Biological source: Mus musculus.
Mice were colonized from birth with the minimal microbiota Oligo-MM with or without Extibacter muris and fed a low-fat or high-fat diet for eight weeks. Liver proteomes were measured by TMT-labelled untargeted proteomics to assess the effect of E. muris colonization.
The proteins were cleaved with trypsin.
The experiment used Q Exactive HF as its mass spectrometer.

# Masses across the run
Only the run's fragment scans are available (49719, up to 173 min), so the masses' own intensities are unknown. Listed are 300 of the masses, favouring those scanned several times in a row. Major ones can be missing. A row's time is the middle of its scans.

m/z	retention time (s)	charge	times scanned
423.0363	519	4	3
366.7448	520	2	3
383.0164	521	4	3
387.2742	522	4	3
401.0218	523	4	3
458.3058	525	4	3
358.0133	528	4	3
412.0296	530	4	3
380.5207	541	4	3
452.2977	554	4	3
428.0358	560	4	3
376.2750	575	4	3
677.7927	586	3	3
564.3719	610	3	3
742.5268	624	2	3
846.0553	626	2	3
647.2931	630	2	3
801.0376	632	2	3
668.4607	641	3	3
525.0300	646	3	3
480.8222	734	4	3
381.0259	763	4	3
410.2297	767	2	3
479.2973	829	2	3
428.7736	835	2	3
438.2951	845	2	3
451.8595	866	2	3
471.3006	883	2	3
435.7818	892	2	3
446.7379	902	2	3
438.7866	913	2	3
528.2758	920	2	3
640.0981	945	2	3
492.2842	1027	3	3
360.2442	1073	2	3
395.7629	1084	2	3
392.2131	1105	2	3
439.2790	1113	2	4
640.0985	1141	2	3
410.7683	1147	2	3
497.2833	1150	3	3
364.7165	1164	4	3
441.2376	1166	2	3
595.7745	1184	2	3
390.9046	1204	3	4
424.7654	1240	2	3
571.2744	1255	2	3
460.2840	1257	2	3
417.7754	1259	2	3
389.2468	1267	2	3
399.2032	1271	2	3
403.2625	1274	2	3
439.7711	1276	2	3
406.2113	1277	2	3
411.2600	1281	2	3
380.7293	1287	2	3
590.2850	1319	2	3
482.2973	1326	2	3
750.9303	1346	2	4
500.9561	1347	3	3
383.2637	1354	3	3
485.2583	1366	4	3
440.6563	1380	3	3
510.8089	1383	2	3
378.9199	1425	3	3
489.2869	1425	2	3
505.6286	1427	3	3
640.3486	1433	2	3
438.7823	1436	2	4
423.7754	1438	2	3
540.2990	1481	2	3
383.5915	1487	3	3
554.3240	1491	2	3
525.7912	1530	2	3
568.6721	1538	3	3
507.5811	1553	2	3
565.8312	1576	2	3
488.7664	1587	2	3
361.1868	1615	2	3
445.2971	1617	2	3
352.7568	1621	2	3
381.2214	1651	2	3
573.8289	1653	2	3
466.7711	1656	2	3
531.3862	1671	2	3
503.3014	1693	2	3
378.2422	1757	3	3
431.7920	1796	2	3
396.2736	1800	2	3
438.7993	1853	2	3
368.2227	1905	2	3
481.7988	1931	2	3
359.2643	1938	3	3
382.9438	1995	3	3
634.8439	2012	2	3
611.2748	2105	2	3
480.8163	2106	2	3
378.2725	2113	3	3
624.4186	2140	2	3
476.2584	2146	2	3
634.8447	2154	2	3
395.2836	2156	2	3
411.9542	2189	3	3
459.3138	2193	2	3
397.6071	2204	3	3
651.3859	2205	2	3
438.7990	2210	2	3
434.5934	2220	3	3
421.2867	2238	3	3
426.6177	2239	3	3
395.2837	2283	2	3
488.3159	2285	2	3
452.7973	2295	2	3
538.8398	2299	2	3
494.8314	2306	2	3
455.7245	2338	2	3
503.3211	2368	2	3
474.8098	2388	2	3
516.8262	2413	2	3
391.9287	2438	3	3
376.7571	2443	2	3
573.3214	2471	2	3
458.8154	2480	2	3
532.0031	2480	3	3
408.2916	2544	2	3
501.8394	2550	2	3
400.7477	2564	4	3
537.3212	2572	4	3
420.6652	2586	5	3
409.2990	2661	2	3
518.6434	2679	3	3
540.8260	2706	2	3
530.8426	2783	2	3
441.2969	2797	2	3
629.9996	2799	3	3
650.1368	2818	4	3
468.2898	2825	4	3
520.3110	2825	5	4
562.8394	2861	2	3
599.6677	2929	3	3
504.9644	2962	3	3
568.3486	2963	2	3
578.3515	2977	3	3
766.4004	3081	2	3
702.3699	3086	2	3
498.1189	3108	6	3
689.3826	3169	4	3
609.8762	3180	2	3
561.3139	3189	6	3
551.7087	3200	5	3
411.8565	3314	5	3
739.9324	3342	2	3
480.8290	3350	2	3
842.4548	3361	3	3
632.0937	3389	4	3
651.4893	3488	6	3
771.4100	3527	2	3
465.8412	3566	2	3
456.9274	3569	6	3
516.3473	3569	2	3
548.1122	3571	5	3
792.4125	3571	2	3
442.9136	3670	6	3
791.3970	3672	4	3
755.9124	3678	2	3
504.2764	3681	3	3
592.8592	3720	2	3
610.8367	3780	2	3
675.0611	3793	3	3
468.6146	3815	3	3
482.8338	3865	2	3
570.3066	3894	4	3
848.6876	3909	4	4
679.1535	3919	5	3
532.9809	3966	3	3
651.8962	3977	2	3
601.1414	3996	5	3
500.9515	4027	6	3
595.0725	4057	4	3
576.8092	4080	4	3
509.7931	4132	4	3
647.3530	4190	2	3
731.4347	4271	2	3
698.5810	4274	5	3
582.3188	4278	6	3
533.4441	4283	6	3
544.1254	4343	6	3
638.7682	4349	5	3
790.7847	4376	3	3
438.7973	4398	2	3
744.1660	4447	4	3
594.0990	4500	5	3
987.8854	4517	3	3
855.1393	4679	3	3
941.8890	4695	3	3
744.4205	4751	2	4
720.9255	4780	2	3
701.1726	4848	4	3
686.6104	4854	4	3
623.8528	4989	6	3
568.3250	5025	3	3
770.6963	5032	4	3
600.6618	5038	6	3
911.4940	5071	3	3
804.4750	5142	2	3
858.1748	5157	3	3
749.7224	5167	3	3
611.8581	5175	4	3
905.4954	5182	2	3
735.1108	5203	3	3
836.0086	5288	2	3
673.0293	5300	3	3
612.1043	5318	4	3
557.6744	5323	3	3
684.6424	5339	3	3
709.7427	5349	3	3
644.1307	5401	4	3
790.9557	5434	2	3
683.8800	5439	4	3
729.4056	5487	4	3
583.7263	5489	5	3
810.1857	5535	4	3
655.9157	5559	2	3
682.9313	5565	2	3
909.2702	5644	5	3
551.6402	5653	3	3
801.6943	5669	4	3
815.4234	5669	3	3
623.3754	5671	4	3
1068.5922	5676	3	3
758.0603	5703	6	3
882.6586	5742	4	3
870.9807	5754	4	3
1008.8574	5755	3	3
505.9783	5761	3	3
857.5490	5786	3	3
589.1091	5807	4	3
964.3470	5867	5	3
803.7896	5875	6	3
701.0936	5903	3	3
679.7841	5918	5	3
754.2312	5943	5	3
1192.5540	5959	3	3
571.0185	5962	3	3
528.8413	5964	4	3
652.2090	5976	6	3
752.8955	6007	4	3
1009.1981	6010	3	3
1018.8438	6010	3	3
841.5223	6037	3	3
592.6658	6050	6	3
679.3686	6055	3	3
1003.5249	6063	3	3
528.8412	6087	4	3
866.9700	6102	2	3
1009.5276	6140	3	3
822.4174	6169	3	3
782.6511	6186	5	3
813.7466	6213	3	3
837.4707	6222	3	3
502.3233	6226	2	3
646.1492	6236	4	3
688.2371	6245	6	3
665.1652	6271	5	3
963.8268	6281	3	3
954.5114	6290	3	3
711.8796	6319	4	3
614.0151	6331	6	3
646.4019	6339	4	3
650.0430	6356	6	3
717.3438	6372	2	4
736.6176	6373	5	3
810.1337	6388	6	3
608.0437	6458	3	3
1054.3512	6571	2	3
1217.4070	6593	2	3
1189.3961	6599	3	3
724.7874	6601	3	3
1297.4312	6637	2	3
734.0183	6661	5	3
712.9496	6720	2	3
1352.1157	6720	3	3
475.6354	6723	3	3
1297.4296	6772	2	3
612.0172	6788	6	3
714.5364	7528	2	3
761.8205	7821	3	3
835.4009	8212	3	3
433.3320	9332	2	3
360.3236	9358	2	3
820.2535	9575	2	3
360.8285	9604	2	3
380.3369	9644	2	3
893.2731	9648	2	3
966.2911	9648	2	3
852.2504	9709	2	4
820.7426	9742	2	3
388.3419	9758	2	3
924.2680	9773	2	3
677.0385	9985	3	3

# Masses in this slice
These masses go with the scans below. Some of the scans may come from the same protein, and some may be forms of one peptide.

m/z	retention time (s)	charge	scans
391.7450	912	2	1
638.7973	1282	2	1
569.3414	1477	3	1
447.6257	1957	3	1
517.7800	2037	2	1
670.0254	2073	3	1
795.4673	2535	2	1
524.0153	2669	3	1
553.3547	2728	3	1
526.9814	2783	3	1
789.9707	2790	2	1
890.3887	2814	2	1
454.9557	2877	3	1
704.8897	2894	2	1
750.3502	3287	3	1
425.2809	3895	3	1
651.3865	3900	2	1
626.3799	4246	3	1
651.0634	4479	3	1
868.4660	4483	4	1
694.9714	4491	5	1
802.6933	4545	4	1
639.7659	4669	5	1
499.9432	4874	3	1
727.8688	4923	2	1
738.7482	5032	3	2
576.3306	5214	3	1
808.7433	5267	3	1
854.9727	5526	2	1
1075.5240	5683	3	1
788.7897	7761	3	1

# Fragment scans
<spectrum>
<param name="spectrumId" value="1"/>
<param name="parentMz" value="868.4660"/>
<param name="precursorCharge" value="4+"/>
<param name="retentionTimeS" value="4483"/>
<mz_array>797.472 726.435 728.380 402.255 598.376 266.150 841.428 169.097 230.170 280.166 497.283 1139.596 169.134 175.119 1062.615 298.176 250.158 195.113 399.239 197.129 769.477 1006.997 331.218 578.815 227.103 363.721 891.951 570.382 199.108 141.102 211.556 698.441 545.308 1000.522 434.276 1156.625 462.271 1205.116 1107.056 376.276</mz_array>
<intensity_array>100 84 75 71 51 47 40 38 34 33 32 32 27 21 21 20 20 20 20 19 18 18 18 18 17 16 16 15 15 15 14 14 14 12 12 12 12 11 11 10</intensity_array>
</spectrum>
Assignments:
y1	175.119
y5	497.283
y11	1156.625
y11(2+)	578.815
y14(2+)	728.380
y16(2+)	841.428
y17(2+)	891.951
y19(2+)	1006.997
y21(2+)	1107.056
y23(2+)	1205.116
b1	331.218
b2	402.255
b4	598.376
b5	726.435
b6	797.472
b9	1062.615
y11-NH3	1139.596
a4	570.382
a5	698.441
a6	769.477
internal-AP-CO	141.102
internal-AP	169.097
internal-PV-CO	169.134
internal-PP	195.113
internal-PV	197.129
internal-TP	199.108
internal-PE	227.103
internal-APP	266.150
internal-PVT-H2O	280.166
internal-PVT	298.176
internal-PPAPV	462.271
intact tag	230.170
Ranking:
1. [TMT6plex]-TAPVQAPPAPVTVTETPEPAMPSGVYRPPGAR, probability 90%

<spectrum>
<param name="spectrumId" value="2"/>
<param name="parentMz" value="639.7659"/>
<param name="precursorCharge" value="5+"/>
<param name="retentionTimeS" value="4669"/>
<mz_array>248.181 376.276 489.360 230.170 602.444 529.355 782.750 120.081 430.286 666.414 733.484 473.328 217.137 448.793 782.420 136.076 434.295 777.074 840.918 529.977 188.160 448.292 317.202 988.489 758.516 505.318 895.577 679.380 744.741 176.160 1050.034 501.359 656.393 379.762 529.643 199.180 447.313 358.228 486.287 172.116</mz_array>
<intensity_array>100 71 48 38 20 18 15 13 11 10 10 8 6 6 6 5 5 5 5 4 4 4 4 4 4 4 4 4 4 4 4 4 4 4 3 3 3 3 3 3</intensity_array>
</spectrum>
Assignments: none made
Ranking: unidentified

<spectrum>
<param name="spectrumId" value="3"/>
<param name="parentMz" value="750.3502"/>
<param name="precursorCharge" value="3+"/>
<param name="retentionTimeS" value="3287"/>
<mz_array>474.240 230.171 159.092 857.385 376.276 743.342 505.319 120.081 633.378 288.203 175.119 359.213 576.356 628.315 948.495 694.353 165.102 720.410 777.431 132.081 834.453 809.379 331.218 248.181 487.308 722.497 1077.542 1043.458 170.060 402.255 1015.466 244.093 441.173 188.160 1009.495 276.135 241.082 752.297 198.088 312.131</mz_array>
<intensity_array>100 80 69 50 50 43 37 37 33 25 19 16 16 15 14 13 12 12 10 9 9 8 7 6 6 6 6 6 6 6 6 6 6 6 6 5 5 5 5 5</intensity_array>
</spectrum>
Assignments:
y1	376.276
y2	505.319
y3	576.356
y4	633.378
y5	720.410
y6	777.431
y7	834.453
y9	948.495
y10	1077.542
b1	359.213
b2	474.240
b4	628.315
b5	743.342
b6	857.385
b7	1043.458
y2-H2O	487.308
a1	331.218
a7	1015.466
internal-EGG	244.093
imm(W)	159.092
intact tag	230.171
Ranking:
1. [TMT6plex]-EDPGDNWEEGGGGSGAEK[TMT6plex], probability 99%

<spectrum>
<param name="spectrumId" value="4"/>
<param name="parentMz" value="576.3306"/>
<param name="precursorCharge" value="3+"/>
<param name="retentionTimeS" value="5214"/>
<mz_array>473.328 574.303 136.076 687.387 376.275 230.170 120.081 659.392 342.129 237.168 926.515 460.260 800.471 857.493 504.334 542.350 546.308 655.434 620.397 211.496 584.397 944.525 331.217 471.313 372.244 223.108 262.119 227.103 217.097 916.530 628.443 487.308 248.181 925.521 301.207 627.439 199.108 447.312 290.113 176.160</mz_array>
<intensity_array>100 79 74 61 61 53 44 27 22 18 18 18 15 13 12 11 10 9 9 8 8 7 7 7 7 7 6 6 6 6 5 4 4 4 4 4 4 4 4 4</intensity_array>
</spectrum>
Assignments:
y1	376.275
y2	473.328
y2(2+)	237.168
y3	620.397
b1	331.217
b2	460.260
b3	574.303
b4	687.387
b5	800.471
b6	857.493
b7	944.525
b7-H2O	926.515
a3	546.308
a4	659.392
a7	916.530
imm(F)	120.081
imm(Y)	136.076
intact tag	230.170
Ranking:
1. [TMT6plex]-TENLLGSYFPK[TMT6plex], probability 99%

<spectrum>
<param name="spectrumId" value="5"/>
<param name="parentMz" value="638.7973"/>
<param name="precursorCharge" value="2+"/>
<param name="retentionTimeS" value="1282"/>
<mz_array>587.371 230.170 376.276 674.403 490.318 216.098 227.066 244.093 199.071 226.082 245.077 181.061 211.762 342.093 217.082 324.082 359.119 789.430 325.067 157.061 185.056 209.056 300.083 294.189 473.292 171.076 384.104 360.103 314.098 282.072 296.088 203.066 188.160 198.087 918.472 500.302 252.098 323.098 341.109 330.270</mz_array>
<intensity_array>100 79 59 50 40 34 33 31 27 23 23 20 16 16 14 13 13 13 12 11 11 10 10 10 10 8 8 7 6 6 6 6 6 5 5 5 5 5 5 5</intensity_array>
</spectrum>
Assignments:
y1	376.276
y2	490.318
y3	587.371
y4	674.403
y5	789.430
y6	918.472
b2	244.093
b3	359.119
y2-NH3	473.292
b2-H2O	226.082
b2-NH3	227.066
b3-H2O	341.109
b3-NH3	342.093
a2	216.098
internal-DS-H2O	185.056
internal-DS	203.066
internal-ED-CO	217.082
internal-ED	245.077
internal-DED	360.103
intact tag	230.170
Ranking:
1. NEDEDSPNK[TMT6plex], probability 99%

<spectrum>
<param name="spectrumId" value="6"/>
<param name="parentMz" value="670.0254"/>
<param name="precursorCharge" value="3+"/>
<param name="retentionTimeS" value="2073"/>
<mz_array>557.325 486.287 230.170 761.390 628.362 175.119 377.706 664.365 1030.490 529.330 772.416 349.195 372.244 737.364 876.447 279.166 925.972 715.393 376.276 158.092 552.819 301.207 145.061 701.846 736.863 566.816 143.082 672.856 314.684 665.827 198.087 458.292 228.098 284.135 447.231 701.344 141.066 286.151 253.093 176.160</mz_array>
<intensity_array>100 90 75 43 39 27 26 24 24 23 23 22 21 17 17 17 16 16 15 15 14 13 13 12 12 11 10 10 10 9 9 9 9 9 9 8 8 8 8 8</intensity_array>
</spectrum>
Assignments:
y1	376.276
y3	664.365
y5	876.447
b6(2+)	566.816
b8(2+)	672.856
intact tag	230.170
Ranking:
1. [TMT6plex]-GTEK[TMT6plex]EEPDC[Carbamidomethyl]QK[TMT6plex], probability 90%

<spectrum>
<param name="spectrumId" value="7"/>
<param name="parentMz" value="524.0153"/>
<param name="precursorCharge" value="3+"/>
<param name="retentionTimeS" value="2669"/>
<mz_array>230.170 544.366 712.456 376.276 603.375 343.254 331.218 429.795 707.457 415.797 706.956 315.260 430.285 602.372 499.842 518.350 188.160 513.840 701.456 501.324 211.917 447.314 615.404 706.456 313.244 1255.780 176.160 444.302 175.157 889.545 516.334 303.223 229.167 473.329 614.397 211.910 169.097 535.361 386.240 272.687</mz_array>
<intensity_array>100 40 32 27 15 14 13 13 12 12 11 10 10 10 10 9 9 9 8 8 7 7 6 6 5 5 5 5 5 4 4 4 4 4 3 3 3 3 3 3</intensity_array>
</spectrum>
Assignments:
y1	376.276
y2	447.314
y3	544.366
y3(2+)	272.687
y4	615.404
y5	712.456
y6(2+)	535.361
y8(2+)	614.397
b1	343.254
b2	430.285
b3	501.324
b4(2+)	429.795
b6(2+)	513.840
a1	315.260
a3	473.329
internal-PA	169.097
internal-SAK[TMT6plex]	516.334
intact tag	230.170
Ranking:
1. [TMT6plex]-LSAK[TMT6plex]PAPAK[TMT6plex], probability 99%

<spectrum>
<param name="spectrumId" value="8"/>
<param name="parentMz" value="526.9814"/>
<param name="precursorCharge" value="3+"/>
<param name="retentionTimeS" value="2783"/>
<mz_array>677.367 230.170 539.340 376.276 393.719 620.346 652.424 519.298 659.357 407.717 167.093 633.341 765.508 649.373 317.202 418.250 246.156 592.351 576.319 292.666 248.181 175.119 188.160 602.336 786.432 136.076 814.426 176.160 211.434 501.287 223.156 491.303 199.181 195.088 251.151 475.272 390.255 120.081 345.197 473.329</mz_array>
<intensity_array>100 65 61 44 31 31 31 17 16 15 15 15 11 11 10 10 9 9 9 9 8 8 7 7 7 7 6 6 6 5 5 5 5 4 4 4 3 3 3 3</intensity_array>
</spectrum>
Assignments:
y1	376.276
y2	539.340
y3	652.424
y4	765.508
b1	317.202
b2	418.250
b3	519.298
b4	620.346
b5	677.367
b6	814.426
b6(2+)	407.717
b9(2+)	602.336
b3-H2O	501.287
b5-H2O	659.357
a2	390.255
a3	491.303
a4	592.351
a5	649.373
a6	786.432
internal-GH-CO	167.093
internal-GH	195.088
internal-HL-CO	223.156
internal-HL	251.151
imm(Y)	136.076
intact tag	230.170
Ranking:
1. [TMT6plex]-STTTGHLIYK[TMT6plex], probability 99%

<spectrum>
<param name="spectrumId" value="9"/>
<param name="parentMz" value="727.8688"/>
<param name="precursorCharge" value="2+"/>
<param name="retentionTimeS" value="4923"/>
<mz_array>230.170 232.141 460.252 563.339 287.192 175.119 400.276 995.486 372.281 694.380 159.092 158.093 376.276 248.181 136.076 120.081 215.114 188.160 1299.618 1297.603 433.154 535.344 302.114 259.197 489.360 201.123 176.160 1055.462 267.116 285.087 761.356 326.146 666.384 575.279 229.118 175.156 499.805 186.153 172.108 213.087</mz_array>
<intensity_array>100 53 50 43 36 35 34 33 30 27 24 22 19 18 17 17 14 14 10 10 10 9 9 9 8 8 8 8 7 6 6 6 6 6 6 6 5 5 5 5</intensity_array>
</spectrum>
Assignments:
y1	175.119
y2	232.141
y4	460.252
y5	575.279
y6	761.356
y8	1055.462
b1	287.192
b2	400.276
b3	563.339
b4	694.380
b6	995.486
y1-NH3	158.093
y2-NH3	215.114
a1	259.197
a2	372.281
a3	535.344
a4	666.384
internal-VE-CO	201.123
internal-VE	229.118
internal-WD	302.114
internal-MWD	433.154
imm(Y)	136.076
imm(W)	159.092
intact tag	230.170
Ranking:
1. [TMT6plex]-GIYMWDVEGR, probability 99%

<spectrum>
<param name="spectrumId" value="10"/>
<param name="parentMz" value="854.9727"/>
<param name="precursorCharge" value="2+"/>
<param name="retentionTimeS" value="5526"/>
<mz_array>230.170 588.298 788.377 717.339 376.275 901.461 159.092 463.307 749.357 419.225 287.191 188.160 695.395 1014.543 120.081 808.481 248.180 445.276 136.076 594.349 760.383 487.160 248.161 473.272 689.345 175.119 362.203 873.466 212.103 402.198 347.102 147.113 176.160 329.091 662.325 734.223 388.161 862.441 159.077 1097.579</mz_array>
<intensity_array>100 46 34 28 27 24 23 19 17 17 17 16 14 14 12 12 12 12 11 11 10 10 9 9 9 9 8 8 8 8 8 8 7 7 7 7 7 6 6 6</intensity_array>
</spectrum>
Assignments:
y1	376.275
y2	463.307
y3	594.349
y4	695.395
y5	808.481
b1	287.191
b2	473.272
b3	588.298
b4	717.339
b5	788.377
b6	901.461
b7	1014.543
b8-H2O	1097.579
a2	445.276
a4	689.345
a5	760.383
a6	873.466
imm(W)	159.092
intact tag	230.170
Ranking:
1. [TMT6plex]-GWDEALLTMSK[TMT6plex], probability 99%

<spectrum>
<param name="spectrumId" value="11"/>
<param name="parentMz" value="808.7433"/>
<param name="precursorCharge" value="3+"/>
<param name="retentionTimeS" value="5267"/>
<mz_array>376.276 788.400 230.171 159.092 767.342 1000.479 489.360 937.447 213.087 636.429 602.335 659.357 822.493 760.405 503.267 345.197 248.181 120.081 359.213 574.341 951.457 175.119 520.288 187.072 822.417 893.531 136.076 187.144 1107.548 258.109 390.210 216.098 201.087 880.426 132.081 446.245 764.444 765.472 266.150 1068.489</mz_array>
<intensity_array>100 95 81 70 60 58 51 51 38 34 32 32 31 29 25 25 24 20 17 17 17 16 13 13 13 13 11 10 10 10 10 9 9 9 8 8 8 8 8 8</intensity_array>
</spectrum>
Assignments: none made
Ranking: no confident match

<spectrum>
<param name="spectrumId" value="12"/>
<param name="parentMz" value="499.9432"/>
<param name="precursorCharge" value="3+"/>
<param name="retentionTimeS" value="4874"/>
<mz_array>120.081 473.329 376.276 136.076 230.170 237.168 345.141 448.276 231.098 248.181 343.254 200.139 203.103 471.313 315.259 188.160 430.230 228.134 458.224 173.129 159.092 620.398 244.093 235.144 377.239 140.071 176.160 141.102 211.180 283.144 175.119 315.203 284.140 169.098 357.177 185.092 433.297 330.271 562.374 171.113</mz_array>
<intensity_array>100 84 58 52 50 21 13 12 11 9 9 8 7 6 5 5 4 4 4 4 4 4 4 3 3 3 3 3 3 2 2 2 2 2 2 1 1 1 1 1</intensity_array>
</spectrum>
Against scan 4, this peptide measures about 229.16 Da lighter. The peaks in common include scan 4's y1, y2, y2(2+) and y3. Shifted by that mass: that scan's b2 to 231.098, b3 to 345.141, b4 to 458.224.
Assignments:
y1	376.276
y2	473.329
y2(2+)	237.168
y3	620.398
b2	231.098
b3	345.141
b4	458.224
a2	203.103
a4	430.230
internal-LG	171.113
internal-NL-CO	200.139
internal-NL	228.134
internal-EN	244.093
internal-ENL	357.177
imm(F)	120.081
imm(Y)	136.076
intact tag	230.170
Ranking:
1. TENLLGSYFPK[TMT6plex], probability 99%

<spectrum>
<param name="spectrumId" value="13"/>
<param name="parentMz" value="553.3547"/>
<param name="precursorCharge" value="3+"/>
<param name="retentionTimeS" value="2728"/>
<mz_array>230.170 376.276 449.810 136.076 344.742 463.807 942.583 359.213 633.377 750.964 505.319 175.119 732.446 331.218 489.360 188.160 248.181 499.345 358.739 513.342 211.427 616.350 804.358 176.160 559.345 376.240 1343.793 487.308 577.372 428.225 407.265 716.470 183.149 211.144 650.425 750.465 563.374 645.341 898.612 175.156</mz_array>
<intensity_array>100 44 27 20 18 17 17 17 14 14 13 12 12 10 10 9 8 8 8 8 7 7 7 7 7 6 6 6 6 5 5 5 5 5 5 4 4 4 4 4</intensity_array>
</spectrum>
Assignments:
y1	376.276
y2	505.319
y3	633.377
y4	732.446
y6	942.583
y7(2+)	650.425
b1	359.213
b2	716.470
b2(2+)	358.739
b3(2+)	407.265
b4(2+)	463.807
b5(2+)	513.342
b6(2+)	577.372
y2-H2O	487.308
y3-NH3	616.350
a1	331.218
intact tag	230.170
Ranking:
1. [TMT6plex]-EK[TMT6plex]PLVQEK[TMT6plex], probability 99%

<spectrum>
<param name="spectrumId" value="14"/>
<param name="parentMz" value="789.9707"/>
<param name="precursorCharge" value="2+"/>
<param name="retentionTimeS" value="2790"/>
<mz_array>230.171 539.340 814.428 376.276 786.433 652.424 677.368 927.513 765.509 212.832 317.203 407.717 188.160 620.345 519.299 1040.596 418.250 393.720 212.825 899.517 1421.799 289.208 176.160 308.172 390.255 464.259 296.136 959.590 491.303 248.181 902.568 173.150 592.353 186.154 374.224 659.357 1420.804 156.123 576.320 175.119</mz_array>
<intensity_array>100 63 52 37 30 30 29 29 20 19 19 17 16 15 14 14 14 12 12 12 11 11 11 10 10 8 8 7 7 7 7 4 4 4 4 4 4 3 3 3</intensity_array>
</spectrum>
The same neutral mass as scan 8, in a different charge state and at about the same time. Recurring here: scan 8's b4, b5, b6, b6(2+), y1, y2, y3 and y4.
Assignments:
y1	376.276
y2	539.340
y3	652.424
y4	765.509
y5	902.568
y6	959.590
b1	317.203
b2	418.250
b3	519.299
b4	620.345
b5	677.368
b6	814.428
b6(2+)	407.717
b7	927.513
b7(2+)	464.259
b8	1040.596
b5-H2O	659.357
a1	289.208
a2	390.255
a3	491.303
a4	592.353
a6	786.433
a7	899.517
internal-TGH	296.136
internal-GHL	308.172
intact tag	230.171
Ranking:
1. [TMT6plex]-STTTGHLIYK[TMT6plex], probability 90%

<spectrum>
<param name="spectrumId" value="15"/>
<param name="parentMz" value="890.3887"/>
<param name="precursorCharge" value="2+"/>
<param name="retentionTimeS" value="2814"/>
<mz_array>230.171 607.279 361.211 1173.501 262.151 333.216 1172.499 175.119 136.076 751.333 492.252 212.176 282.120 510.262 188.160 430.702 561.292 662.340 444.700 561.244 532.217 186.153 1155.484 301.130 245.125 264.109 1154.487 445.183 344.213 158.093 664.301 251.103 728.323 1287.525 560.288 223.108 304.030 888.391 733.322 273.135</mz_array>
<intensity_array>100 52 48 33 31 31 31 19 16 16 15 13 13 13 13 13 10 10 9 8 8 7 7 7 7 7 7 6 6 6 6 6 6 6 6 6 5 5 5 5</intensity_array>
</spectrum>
Assignments:
y1	175.119
y2	262.151
y6	728.323
y10	1172.499
y11	1287.525
b1	361.211
b2	492.252
b3	607.279
b4	664.301
b5	751.333
b6	888.391
b6(2+)	444.700
y1-NH3	158.093
y2-NH3	245.125
y10-H2O	1154.487
b5-H2O	733.322
a1	333.216
internal-YS-CO	223.108
internal-YS	251.103
internal-GSH-H2O	264.109
internal-HY-CO	273.135
internal-GSH	282.120
internal-HY	301.130
internal-GSHY	445.183
imm(Y)	136.076
intact tag	230.171
y10-H2O isotope	1155.484
y10 isotope	1173.501
Ranking:
1. [TMT6plex]-MMN[Deamidated]GSHYSYSESR selected as M+1, probability 90%

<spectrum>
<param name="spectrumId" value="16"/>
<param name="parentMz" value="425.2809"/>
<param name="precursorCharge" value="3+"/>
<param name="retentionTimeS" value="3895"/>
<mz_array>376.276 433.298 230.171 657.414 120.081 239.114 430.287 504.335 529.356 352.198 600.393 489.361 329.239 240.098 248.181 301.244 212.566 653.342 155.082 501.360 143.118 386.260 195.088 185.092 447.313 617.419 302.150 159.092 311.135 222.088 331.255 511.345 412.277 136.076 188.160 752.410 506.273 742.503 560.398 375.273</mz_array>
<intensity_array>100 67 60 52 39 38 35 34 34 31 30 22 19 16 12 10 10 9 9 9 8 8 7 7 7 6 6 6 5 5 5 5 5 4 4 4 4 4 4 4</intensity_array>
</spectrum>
Assignments:
y1	376.276
y2	433.298
y3	504.335
y4	617.419
b1	329.239
b2	430.287
b3	529.356
b4	600.393
b5	657.414
b2-H2O	412.277
b3-H2O	511.345
a1	301.244
a3	501.360
intact tag	230.171
Ranking:
1. [TMT6plex]-VTVAGLAGK[TMT6plex], probability 99%

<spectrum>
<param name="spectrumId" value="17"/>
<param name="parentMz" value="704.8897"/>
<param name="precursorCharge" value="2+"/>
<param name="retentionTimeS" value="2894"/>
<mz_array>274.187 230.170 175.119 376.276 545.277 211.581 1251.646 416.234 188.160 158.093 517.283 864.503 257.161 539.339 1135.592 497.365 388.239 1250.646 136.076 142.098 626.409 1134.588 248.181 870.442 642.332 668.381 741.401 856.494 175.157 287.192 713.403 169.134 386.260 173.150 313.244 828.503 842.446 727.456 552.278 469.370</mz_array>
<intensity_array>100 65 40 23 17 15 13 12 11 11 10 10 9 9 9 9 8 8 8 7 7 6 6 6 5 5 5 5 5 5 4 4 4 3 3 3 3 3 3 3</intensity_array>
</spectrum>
Assignments:
y1	376.276
y2	539.339
y3	668.381
y5	864.503
b1	287.192
b2	416.234
b3	545.277
b4	642.332
b5	741.401
b6	870.442
a2	388.239
a3	517.283
a5	713.403
a6	842.446
imm(Y)	136.076
intact tag	230.170
Ranking:
1. [TMT6plex]-GEEPVEYK[TMT6plex], probability 99%

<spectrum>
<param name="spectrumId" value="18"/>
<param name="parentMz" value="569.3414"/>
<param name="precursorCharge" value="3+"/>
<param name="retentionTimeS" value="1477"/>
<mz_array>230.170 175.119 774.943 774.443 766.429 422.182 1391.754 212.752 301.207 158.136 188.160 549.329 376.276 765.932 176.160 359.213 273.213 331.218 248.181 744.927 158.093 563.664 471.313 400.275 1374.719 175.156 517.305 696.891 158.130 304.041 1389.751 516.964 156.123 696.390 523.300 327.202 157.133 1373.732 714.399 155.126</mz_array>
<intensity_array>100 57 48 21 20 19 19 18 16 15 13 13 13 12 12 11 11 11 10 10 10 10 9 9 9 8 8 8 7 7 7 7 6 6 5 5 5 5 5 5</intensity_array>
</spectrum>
Assignments:
y1	175.119
y3(2+)	331.218
b1	359.213
b5(2+)	523.300
y1-NH3	158.093
p-NH3(3+)	563.664
intact tag	230.170
Ranking:
1. [TMT6plex]-EK[TMT6plex]AEEK[TMT6plex]ER, probability 90%

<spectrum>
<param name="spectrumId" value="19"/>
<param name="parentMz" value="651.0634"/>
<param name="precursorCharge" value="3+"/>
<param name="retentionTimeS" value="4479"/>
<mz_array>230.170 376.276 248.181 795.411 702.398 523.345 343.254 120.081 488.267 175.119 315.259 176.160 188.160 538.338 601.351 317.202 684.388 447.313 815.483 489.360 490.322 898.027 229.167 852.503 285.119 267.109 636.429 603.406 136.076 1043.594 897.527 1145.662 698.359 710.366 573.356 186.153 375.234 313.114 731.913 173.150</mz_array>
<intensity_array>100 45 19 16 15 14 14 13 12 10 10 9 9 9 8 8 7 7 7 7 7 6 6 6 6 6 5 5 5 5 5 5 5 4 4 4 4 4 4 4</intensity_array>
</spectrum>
Assignments:
y1	376.276
y2	489.360
b1	343.254
b2	490.322
b3	603.406
b8(2+)	731.913
a1	315.259
imm(F)	120.081
intact tag	230.170
Ranking:
1. [TMT6plex]-LFLEK[TMT6plex]DEEIK[TMT6plex], probability 99%

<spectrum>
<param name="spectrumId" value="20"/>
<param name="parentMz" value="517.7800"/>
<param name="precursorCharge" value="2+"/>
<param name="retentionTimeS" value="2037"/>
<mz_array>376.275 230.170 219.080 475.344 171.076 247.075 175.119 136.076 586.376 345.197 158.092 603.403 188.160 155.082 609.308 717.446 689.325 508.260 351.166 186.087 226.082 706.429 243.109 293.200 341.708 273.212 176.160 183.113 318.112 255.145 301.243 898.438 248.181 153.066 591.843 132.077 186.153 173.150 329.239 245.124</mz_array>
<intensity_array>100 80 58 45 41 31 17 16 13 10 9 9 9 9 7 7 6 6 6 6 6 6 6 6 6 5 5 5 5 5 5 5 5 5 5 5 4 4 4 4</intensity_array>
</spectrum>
Assignments:
y1	376.275
y2	475.344
y3	603.403
y4	717.446
b2	247.075
b3	318.112
y3-NH3	586.376
a2	219.080
internal-AN-CO	158.092
internal-AN	186.087
internal-NQ	243.109
intact tag	230.170
Ranking:
1. DMANQVK[TMT6plex], probability 99%

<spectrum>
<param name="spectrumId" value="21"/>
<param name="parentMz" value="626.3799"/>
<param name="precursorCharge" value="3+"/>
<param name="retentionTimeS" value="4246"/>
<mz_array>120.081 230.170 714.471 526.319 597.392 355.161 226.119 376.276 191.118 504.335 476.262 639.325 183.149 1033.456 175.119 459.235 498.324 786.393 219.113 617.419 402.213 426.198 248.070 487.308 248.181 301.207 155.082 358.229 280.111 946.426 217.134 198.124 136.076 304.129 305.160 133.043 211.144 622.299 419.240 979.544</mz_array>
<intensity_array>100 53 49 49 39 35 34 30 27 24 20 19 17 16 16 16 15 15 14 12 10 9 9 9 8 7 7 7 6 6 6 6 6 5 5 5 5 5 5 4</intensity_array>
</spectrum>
Assignments:
y1	376.276
y2	504.335
y3	617.419
y4	714.471
b1	301.207
b2	358.229
b4	526.319
b8	979.544
y2-NH3	487.308
a4	498.324
internal-GPA	226.119
internal-PQE	355.161
internal-PQEA	426.198
intact tag	230.170
Ranking:
1. [TMT6plex]-AGPAVPQEAIPLQK[TMT6plex], probability 99%

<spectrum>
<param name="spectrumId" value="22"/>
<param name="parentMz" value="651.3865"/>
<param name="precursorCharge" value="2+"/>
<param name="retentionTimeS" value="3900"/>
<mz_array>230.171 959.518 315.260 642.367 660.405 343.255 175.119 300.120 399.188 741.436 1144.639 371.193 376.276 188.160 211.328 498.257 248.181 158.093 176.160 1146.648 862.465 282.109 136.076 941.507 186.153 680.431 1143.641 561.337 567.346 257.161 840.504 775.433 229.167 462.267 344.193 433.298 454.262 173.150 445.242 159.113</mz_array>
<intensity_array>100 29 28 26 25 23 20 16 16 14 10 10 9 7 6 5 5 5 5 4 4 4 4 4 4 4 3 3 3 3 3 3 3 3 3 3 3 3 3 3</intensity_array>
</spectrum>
Assignments:
y1	175.119
y4	462.267
y5	561.337
y6	660.405
y7	775.433
y8	862.465
y9	959.518
b1	343.255
b4	642.367
b5	741.436
b6	840.504
y1-NH3	158.093
y2-NH3	257.161
y3-NH3	344.193
y4-NH3	445.242
y9-H2O	941.507
a1	315.260
internal-PSD-H2O	282.109
internal-PSD	300.120
internal-PSDV	399.188
internal-PSDVV	498.257
intact tag	230.171
Ranking:
1. [TMT6plex]-LPSDVVTSVR, probability 99%

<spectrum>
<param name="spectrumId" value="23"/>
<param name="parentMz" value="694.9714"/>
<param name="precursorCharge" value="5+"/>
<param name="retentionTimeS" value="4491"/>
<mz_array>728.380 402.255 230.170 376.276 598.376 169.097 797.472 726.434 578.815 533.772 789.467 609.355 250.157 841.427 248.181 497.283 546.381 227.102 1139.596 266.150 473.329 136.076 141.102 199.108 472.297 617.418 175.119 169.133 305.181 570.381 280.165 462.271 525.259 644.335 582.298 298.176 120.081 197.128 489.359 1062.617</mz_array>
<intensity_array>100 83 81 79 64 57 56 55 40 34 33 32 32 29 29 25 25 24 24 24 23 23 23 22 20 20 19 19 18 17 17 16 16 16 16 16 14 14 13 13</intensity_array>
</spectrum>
Same neutral mass as scan 1, in a different charge state and at about the same time. The peaks in common include scan 1's b5, b6, b9, y1, y5, y11(2+), y14(2+) and y16(2+).
Assignments:
y1	175.119
y5	497.283
y11(2+)	578.815
y12(2+)	644.335
y14(2+)	728.380
y16(2+)	841.427
b2	402.255
b4	598.376
b5	726.434
b6	797.472
b9	1062.617
y11-NH3	1139.596
a4	570.381
internal-AP-CO	141.102
internal-AP	169.097
internal-PV-CO	169.133
internal-PV	197.128
internal-TP	199.108
internal-PE	227.102
internal-APP	266.150
internal-PVT-H2O	280.165
internal-PVT	298.176
internal-PPAPV	462.271
imm(Y)	136.076
intact tag	230.170
Ranking:
1. [TMT6plex]-TAPVQAPPAPVTVTETPEPAMPSGVYRPPGAR, probability 90%

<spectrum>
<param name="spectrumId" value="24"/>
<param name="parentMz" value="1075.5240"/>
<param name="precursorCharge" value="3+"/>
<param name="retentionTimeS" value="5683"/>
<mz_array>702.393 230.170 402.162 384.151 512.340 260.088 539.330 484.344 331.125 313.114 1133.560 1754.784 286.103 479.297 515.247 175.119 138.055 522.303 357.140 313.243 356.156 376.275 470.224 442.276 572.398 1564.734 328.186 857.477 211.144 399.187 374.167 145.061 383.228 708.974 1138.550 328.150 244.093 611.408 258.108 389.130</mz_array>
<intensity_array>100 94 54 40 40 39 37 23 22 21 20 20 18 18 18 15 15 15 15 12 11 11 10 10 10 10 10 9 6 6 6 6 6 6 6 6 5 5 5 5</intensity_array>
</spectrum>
Assignments:
y1	175.119
y4	442.276
y5	539.330
y6	702.393
y10	1138.550
y15	1754.784
y18(2+)	1133.560
b2	145.061
b3	260.088
b4	331.125
b5	402.162
b6	515.247
y5-NH3	522.303
b4-H2O	313.114
b5-H2O	384.151
a5	374.167
internal-PL	211.144
internal-GDA	244.093
internal-DAA	258.108
internal-IVD	328.186
internal-PMC[Carbamidomethyl]	389.130
internal-PGK[TMT6plex]	512.340
internal-VPGK[TMT6plex]	611.408
intact tag	230.170
Ranking:
1. SGDAAIVDMVPGK[TMT6plex]PMC[Carbamidomethyl]VESFSDYPPLGR, probability 90%

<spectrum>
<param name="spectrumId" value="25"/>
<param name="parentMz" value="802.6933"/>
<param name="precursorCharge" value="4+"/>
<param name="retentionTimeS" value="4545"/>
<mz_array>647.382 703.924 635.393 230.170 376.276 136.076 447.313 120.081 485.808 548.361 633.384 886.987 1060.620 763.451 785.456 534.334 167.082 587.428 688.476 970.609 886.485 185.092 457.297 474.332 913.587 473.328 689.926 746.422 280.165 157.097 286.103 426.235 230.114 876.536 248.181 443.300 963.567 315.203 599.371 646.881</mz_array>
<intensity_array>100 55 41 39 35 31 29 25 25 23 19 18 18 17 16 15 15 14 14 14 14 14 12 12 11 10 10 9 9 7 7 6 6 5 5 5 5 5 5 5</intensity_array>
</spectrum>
Assignments:
y1	376.276
y2	447.313
y3	548.361
y4	635.393
y5	763.451
y6	876.536
y7	963.567
y8	1060.620
b1	587.428
b2	688.476
b4	913.587
b4(2+)	457.297
b5	970.609
b5(2+)	485.808
b6(2+)	534.334
b8(2+)	647.382
b9(2+)	703.924
b10(2+)	785.456
b12(2+)	886.485
y5-NH3	746.422
internal-PS-CO	157.097
internal-PS-H2O	167.082
internal-PS	185.092
internal-TQ	230.114
internal-PSLQ	426.235
imm(F)	120.081
imm(Y)	136.076
intact tag	230.170
b12(2+) isotope	886.987
Ranking:
1. [TMT6plex]-K[TMT6plex]TPQGPPEIYSDTQFPSLQSTAK[TMT6plex], probability 99%

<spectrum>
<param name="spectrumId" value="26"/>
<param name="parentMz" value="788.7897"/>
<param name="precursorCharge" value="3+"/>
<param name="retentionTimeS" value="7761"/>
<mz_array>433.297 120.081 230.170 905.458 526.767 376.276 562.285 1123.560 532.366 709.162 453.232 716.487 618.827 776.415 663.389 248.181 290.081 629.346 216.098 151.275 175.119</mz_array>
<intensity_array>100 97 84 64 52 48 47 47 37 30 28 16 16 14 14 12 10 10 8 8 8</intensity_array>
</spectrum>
Assignments:
y1	376.276
y2	433.297
y3	532.366
y5	716.487
b5	629.346
b6	776.415
b7	905.458
b9	1123.560
imm(F)	120.081
intact tag	230.170
Ranking:
1. [TMT6plex]-GPGTSFEFALAIVEALVGK[TMT6plex], probability 90%

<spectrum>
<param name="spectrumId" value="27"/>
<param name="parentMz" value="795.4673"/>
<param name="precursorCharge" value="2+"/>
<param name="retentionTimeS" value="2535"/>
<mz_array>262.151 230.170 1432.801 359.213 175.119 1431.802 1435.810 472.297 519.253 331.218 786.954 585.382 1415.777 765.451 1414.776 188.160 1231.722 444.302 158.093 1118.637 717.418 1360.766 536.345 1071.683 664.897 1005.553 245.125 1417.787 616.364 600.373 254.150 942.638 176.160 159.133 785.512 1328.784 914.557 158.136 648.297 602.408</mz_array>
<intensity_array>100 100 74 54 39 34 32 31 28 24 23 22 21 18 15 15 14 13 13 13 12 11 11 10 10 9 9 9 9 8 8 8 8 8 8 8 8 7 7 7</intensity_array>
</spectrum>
Assignments:
y1	175.119
y2	262.151
y4	519.253
y5	648.297
y6	1005.553
y7	1118.637
y8	1231.722
y8(2+)	616.364
b1	359.213
b2	472.297
b3	585.382
b4	942.638
b5	1071.683
b5(2+)	536.345
b6(2+)	600.373
b7	1328.784
b7(2+)	664.897
y1-NH3	158.093
y2-NH3	245.125
a1	331.218
a2	444.302
p-NH3(2+)	786.954
intact tag	230.170
Ranking:
1. [TMT6plex]-EILK[TMT6plex]EQESR, probability 99%

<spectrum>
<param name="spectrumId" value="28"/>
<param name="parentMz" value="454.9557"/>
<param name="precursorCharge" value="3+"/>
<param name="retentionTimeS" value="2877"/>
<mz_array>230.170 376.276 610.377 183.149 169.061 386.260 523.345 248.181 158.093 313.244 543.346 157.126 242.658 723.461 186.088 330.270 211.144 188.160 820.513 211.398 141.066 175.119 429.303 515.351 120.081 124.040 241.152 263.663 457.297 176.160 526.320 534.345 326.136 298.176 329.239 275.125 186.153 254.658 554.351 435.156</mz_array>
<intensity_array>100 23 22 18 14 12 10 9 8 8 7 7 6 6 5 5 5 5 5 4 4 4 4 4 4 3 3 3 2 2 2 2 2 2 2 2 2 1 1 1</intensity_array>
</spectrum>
Assignments:
y1	376.276
y2	523.345
y3	610.377
y4	723.461
y5	820.513
b2	186.088
b3	543.346
b2-NH3	169.061
b3-NH3	526.320
b3-NH3(2+)	263.663
a2	158.093
a3	515.351
internal-PLS	298.176
imm(F)	120.081
intact tag	230.170
Ranking:
1. NAK[TMT6plex]PLSFK[TMT6plex], probability 99%

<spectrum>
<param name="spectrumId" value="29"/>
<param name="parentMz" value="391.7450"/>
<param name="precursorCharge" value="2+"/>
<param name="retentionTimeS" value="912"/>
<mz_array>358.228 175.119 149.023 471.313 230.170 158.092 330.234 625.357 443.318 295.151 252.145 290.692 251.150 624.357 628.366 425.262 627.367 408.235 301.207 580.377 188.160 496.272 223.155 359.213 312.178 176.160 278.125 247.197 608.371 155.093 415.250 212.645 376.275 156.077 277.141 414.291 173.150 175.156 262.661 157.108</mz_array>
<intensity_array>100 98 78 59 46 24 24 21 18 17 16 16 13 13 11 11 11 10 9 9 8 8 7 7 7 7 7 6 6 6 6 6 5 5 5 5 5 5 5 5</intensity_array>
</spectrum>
Assignments: none made
Ranking: unassigned

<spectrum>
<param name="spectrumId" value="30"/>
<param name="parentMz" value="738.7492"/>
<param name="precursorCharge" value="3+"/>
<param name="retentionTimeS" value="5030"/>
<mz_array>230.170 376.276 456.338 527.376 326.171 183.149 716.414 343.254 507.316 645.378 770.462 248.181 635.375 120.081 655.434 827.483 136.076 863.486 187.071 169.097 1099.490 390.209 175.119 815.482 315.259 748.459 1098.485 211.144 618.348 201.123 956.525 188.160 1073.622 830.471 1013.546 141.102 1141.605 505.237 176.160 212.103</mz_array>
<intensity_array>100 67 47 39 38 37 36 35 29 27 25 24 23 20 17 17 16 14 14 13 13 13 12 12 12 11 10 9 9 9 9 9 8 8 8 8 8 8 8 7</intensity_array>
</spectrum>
Assignments:
y1	376.276
y2	507.316
y3	635.375
y4	748.459
y5	863.486
y7	1073.622
b1	343.254
b2	456.338
b3	527.376
b4	655.434
b5	770.462
b6	827.483
b7	956.525
b8	1013.546
b9	1141.605
y3-NH3	618.348
a1	315.259
internal-PI-CO	183.149
internal-GE	187.071
internal-PI	211.144
internal-PID	326.171
intact tag	230.170
Ranking:
1. [TMT6plex]-ILAQDGEGQPIDIQMK[TMT6plex], probability 90%

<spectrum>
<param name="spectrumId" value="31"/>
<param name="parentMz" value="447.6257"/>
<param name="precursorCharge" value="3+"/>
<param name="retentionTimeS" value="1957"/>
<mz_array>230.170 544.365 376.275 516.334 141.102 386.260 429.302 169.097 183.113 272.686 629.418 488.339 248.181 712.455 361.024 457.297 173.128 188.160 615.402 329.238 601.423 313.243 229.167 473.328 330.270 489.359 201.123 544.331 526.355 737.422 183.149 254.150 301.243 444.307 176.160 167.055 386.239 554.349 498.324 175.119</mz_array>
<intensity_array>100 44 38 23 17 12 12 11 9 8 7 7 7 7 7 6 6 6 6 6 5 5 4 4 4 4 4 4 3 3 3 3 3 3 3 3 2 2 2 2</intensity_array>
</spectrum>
Relative to scan 7, this peptide measures about 229.17 Da lighter. Shared peaks include that scan's y1, y3, y3(2+), y4 and y5. Moved by the same mass: that scan's b2 to 201.123.
Assignments:
y1	376.275
y3	544.365
y3(2+)	272.686
y4	615.402
y5	712.455
b2	201.123
b4	629.418
y2-H2O	429.302
y3-H2O	526.355
b2-H2O	183.113
b3-H2O	254.150
a2	173.128
a4	601.423
internal-SAK[TMT6plex]-H2O	498.324
internal-SAK[TMT6plex]	516.334
intact tag	230.170
Ranking:
1. LSAK[TMT6plex]PAPAK[TMT6plex], probability 99%

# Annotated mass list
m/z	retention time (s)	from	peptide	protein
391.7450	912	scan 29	unknown	-
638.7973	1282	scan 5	NEDEDSPNK[TMT6plex]	Rpl31
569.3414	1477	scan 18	[TMT6plex]-EK[TMT6plex]AEEK[TMT6plex]ER	Lrrc59
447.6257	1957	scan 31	LSAK[TMT6plex]PAPAK[TMT6plex]	Hmgn1
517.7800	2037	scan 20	DMANQVK[TMT6plex]	Park7
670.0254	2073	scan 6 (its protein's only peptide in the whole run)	[TMT6plex]-GTEK[TMT6plex]EEPDC[Carbamidomethyl]QK[TMT6plex]	Acbd4 (rests on one peptide)
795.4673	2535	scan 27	[TMT6plex]-EILK[TMT6plex]EQESR	Park7
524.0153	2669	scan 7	[TMT6plex]-LSAK[TMT6plex]PAPAK[TMT6plex]	Hmgn1
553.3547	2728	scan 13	[TMT6plex]-EK[TMT6plex]PLVQEK[TMT6plex]	Zyx
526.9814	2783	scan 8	[TMT6plex]-STTTGHLIYK[TMT6plex]	Eef1a1 (or a close relative)
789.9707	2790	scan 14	[TMT6plex]-STTTGHLIYK[TMT6plex]	Eef1a1 (or a close relative)
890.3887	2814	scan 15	[TMT6plex]-MMN[Deamidated]GSHYSYSESR selected as M+1	Park7
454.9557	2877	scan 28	NAK[TMT6plex]PLSFK[TMT6plex]	Fkbp3
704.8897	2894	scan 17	[TMT6plex]-GEEPVEYK[TMT6plex]	Itga5
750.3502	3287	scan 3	[TMT6plex]-EDPGDNWEEGGGGSGAEK[TMT6plex]	Cdv3
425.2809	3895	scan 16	[TMT6plex]-VTVAGLAGK[TMT6plex]	Park7
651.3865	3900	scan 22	[TMT6plex]-LPSDVVTSVR	Oat
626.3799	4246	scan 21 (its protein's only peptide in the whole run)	[TMT6plex]-AGPAVPQEAIPLQK[TMT6plex]	Ecm1 (rests on one peptide)
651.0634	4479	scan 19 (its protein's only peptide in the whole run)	[TMT6plex]-LFLEK[TMT6plex]DEEIK[TMT6plex]	Trip11 (rests on one peptide)
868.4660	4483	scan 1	[TMT6plex]-TAPVQAPPAPVTVTETPEPAMPSGVYRPPGAR	Cdv3
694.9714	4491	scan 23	[TMT6plex]-TAPVQAPPAPVTVTETPEPAMPSGVYRPPGAR	Cdv3
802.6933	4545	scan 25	[TMT6plex]-K[TMT6plex]TPQGPPEIYSDTQFPSLQSTAK[TMT6plex]	Cdv3
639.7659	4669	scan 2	unknown	-
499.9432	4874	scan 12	TENLLGSYFPK[TMT6plex]	Psme1
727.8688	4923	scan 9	[TMT6plex]-GIYMWDVEGR	Oat
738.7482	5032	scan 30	[TMT6plex]-ILAQDGEGQPIDIQMK[TMT6plex]	Flnb
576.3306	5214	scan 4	[TMT6plex]-TENLLGSYFPK[TMT6plex]	Psme1
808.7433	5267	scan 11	unknown	-
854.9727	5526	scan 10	[TMT6plex]-GWDEALLTMSK[TMT6plex]	Fkbp3
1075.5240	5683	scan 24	SGDAAIVDMVPGK[TMT6plex]PMC[Carbamidomethyl]VESFSDYPPLGR	Eef1a1
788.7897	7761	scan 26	[TMT6plex]-GPGTSFEFALAIVEALVGK[TMT6plex]	Park7

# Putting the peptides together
- Scans 1, 3, 23 and 25: 3 peptides of Protein CDV3 (Cdv3, Q4VAA2). These scans cover residues 142-159, 167-198 and 204-226 of its 281 residues.
- Scans 8, 14 and 24: 2 peptides of Elongation factor 1-alpha 1 (Eef1a1, P10126). These scans cover residues 21-30 and 396-423 of its 462 residues. 1 of the peptides could also come from a close relative.
- Scans 9 and 22: 2 peptides of Ornithine aminotransferase, mitochondrial (Oat, P29758). These scans cover residues 67-76 and 363-372 of its 439 residues.
- Scans 10 and 28: 2 peptides of Peptidyl-prolyl cis-trans isomerase FKBP3 (Fkbp3, Q62446). These scans cover residues 158-165 and 174-184 of its 224 residues.
- Scans 15, 16, 20, 26 and 27: 5 peptides of Parkinson disease protein 7 homolog (Park7, Q99LX0). These scans cover residues 33-41, 90-98, 133-145 and 157-182 of its 189 residues.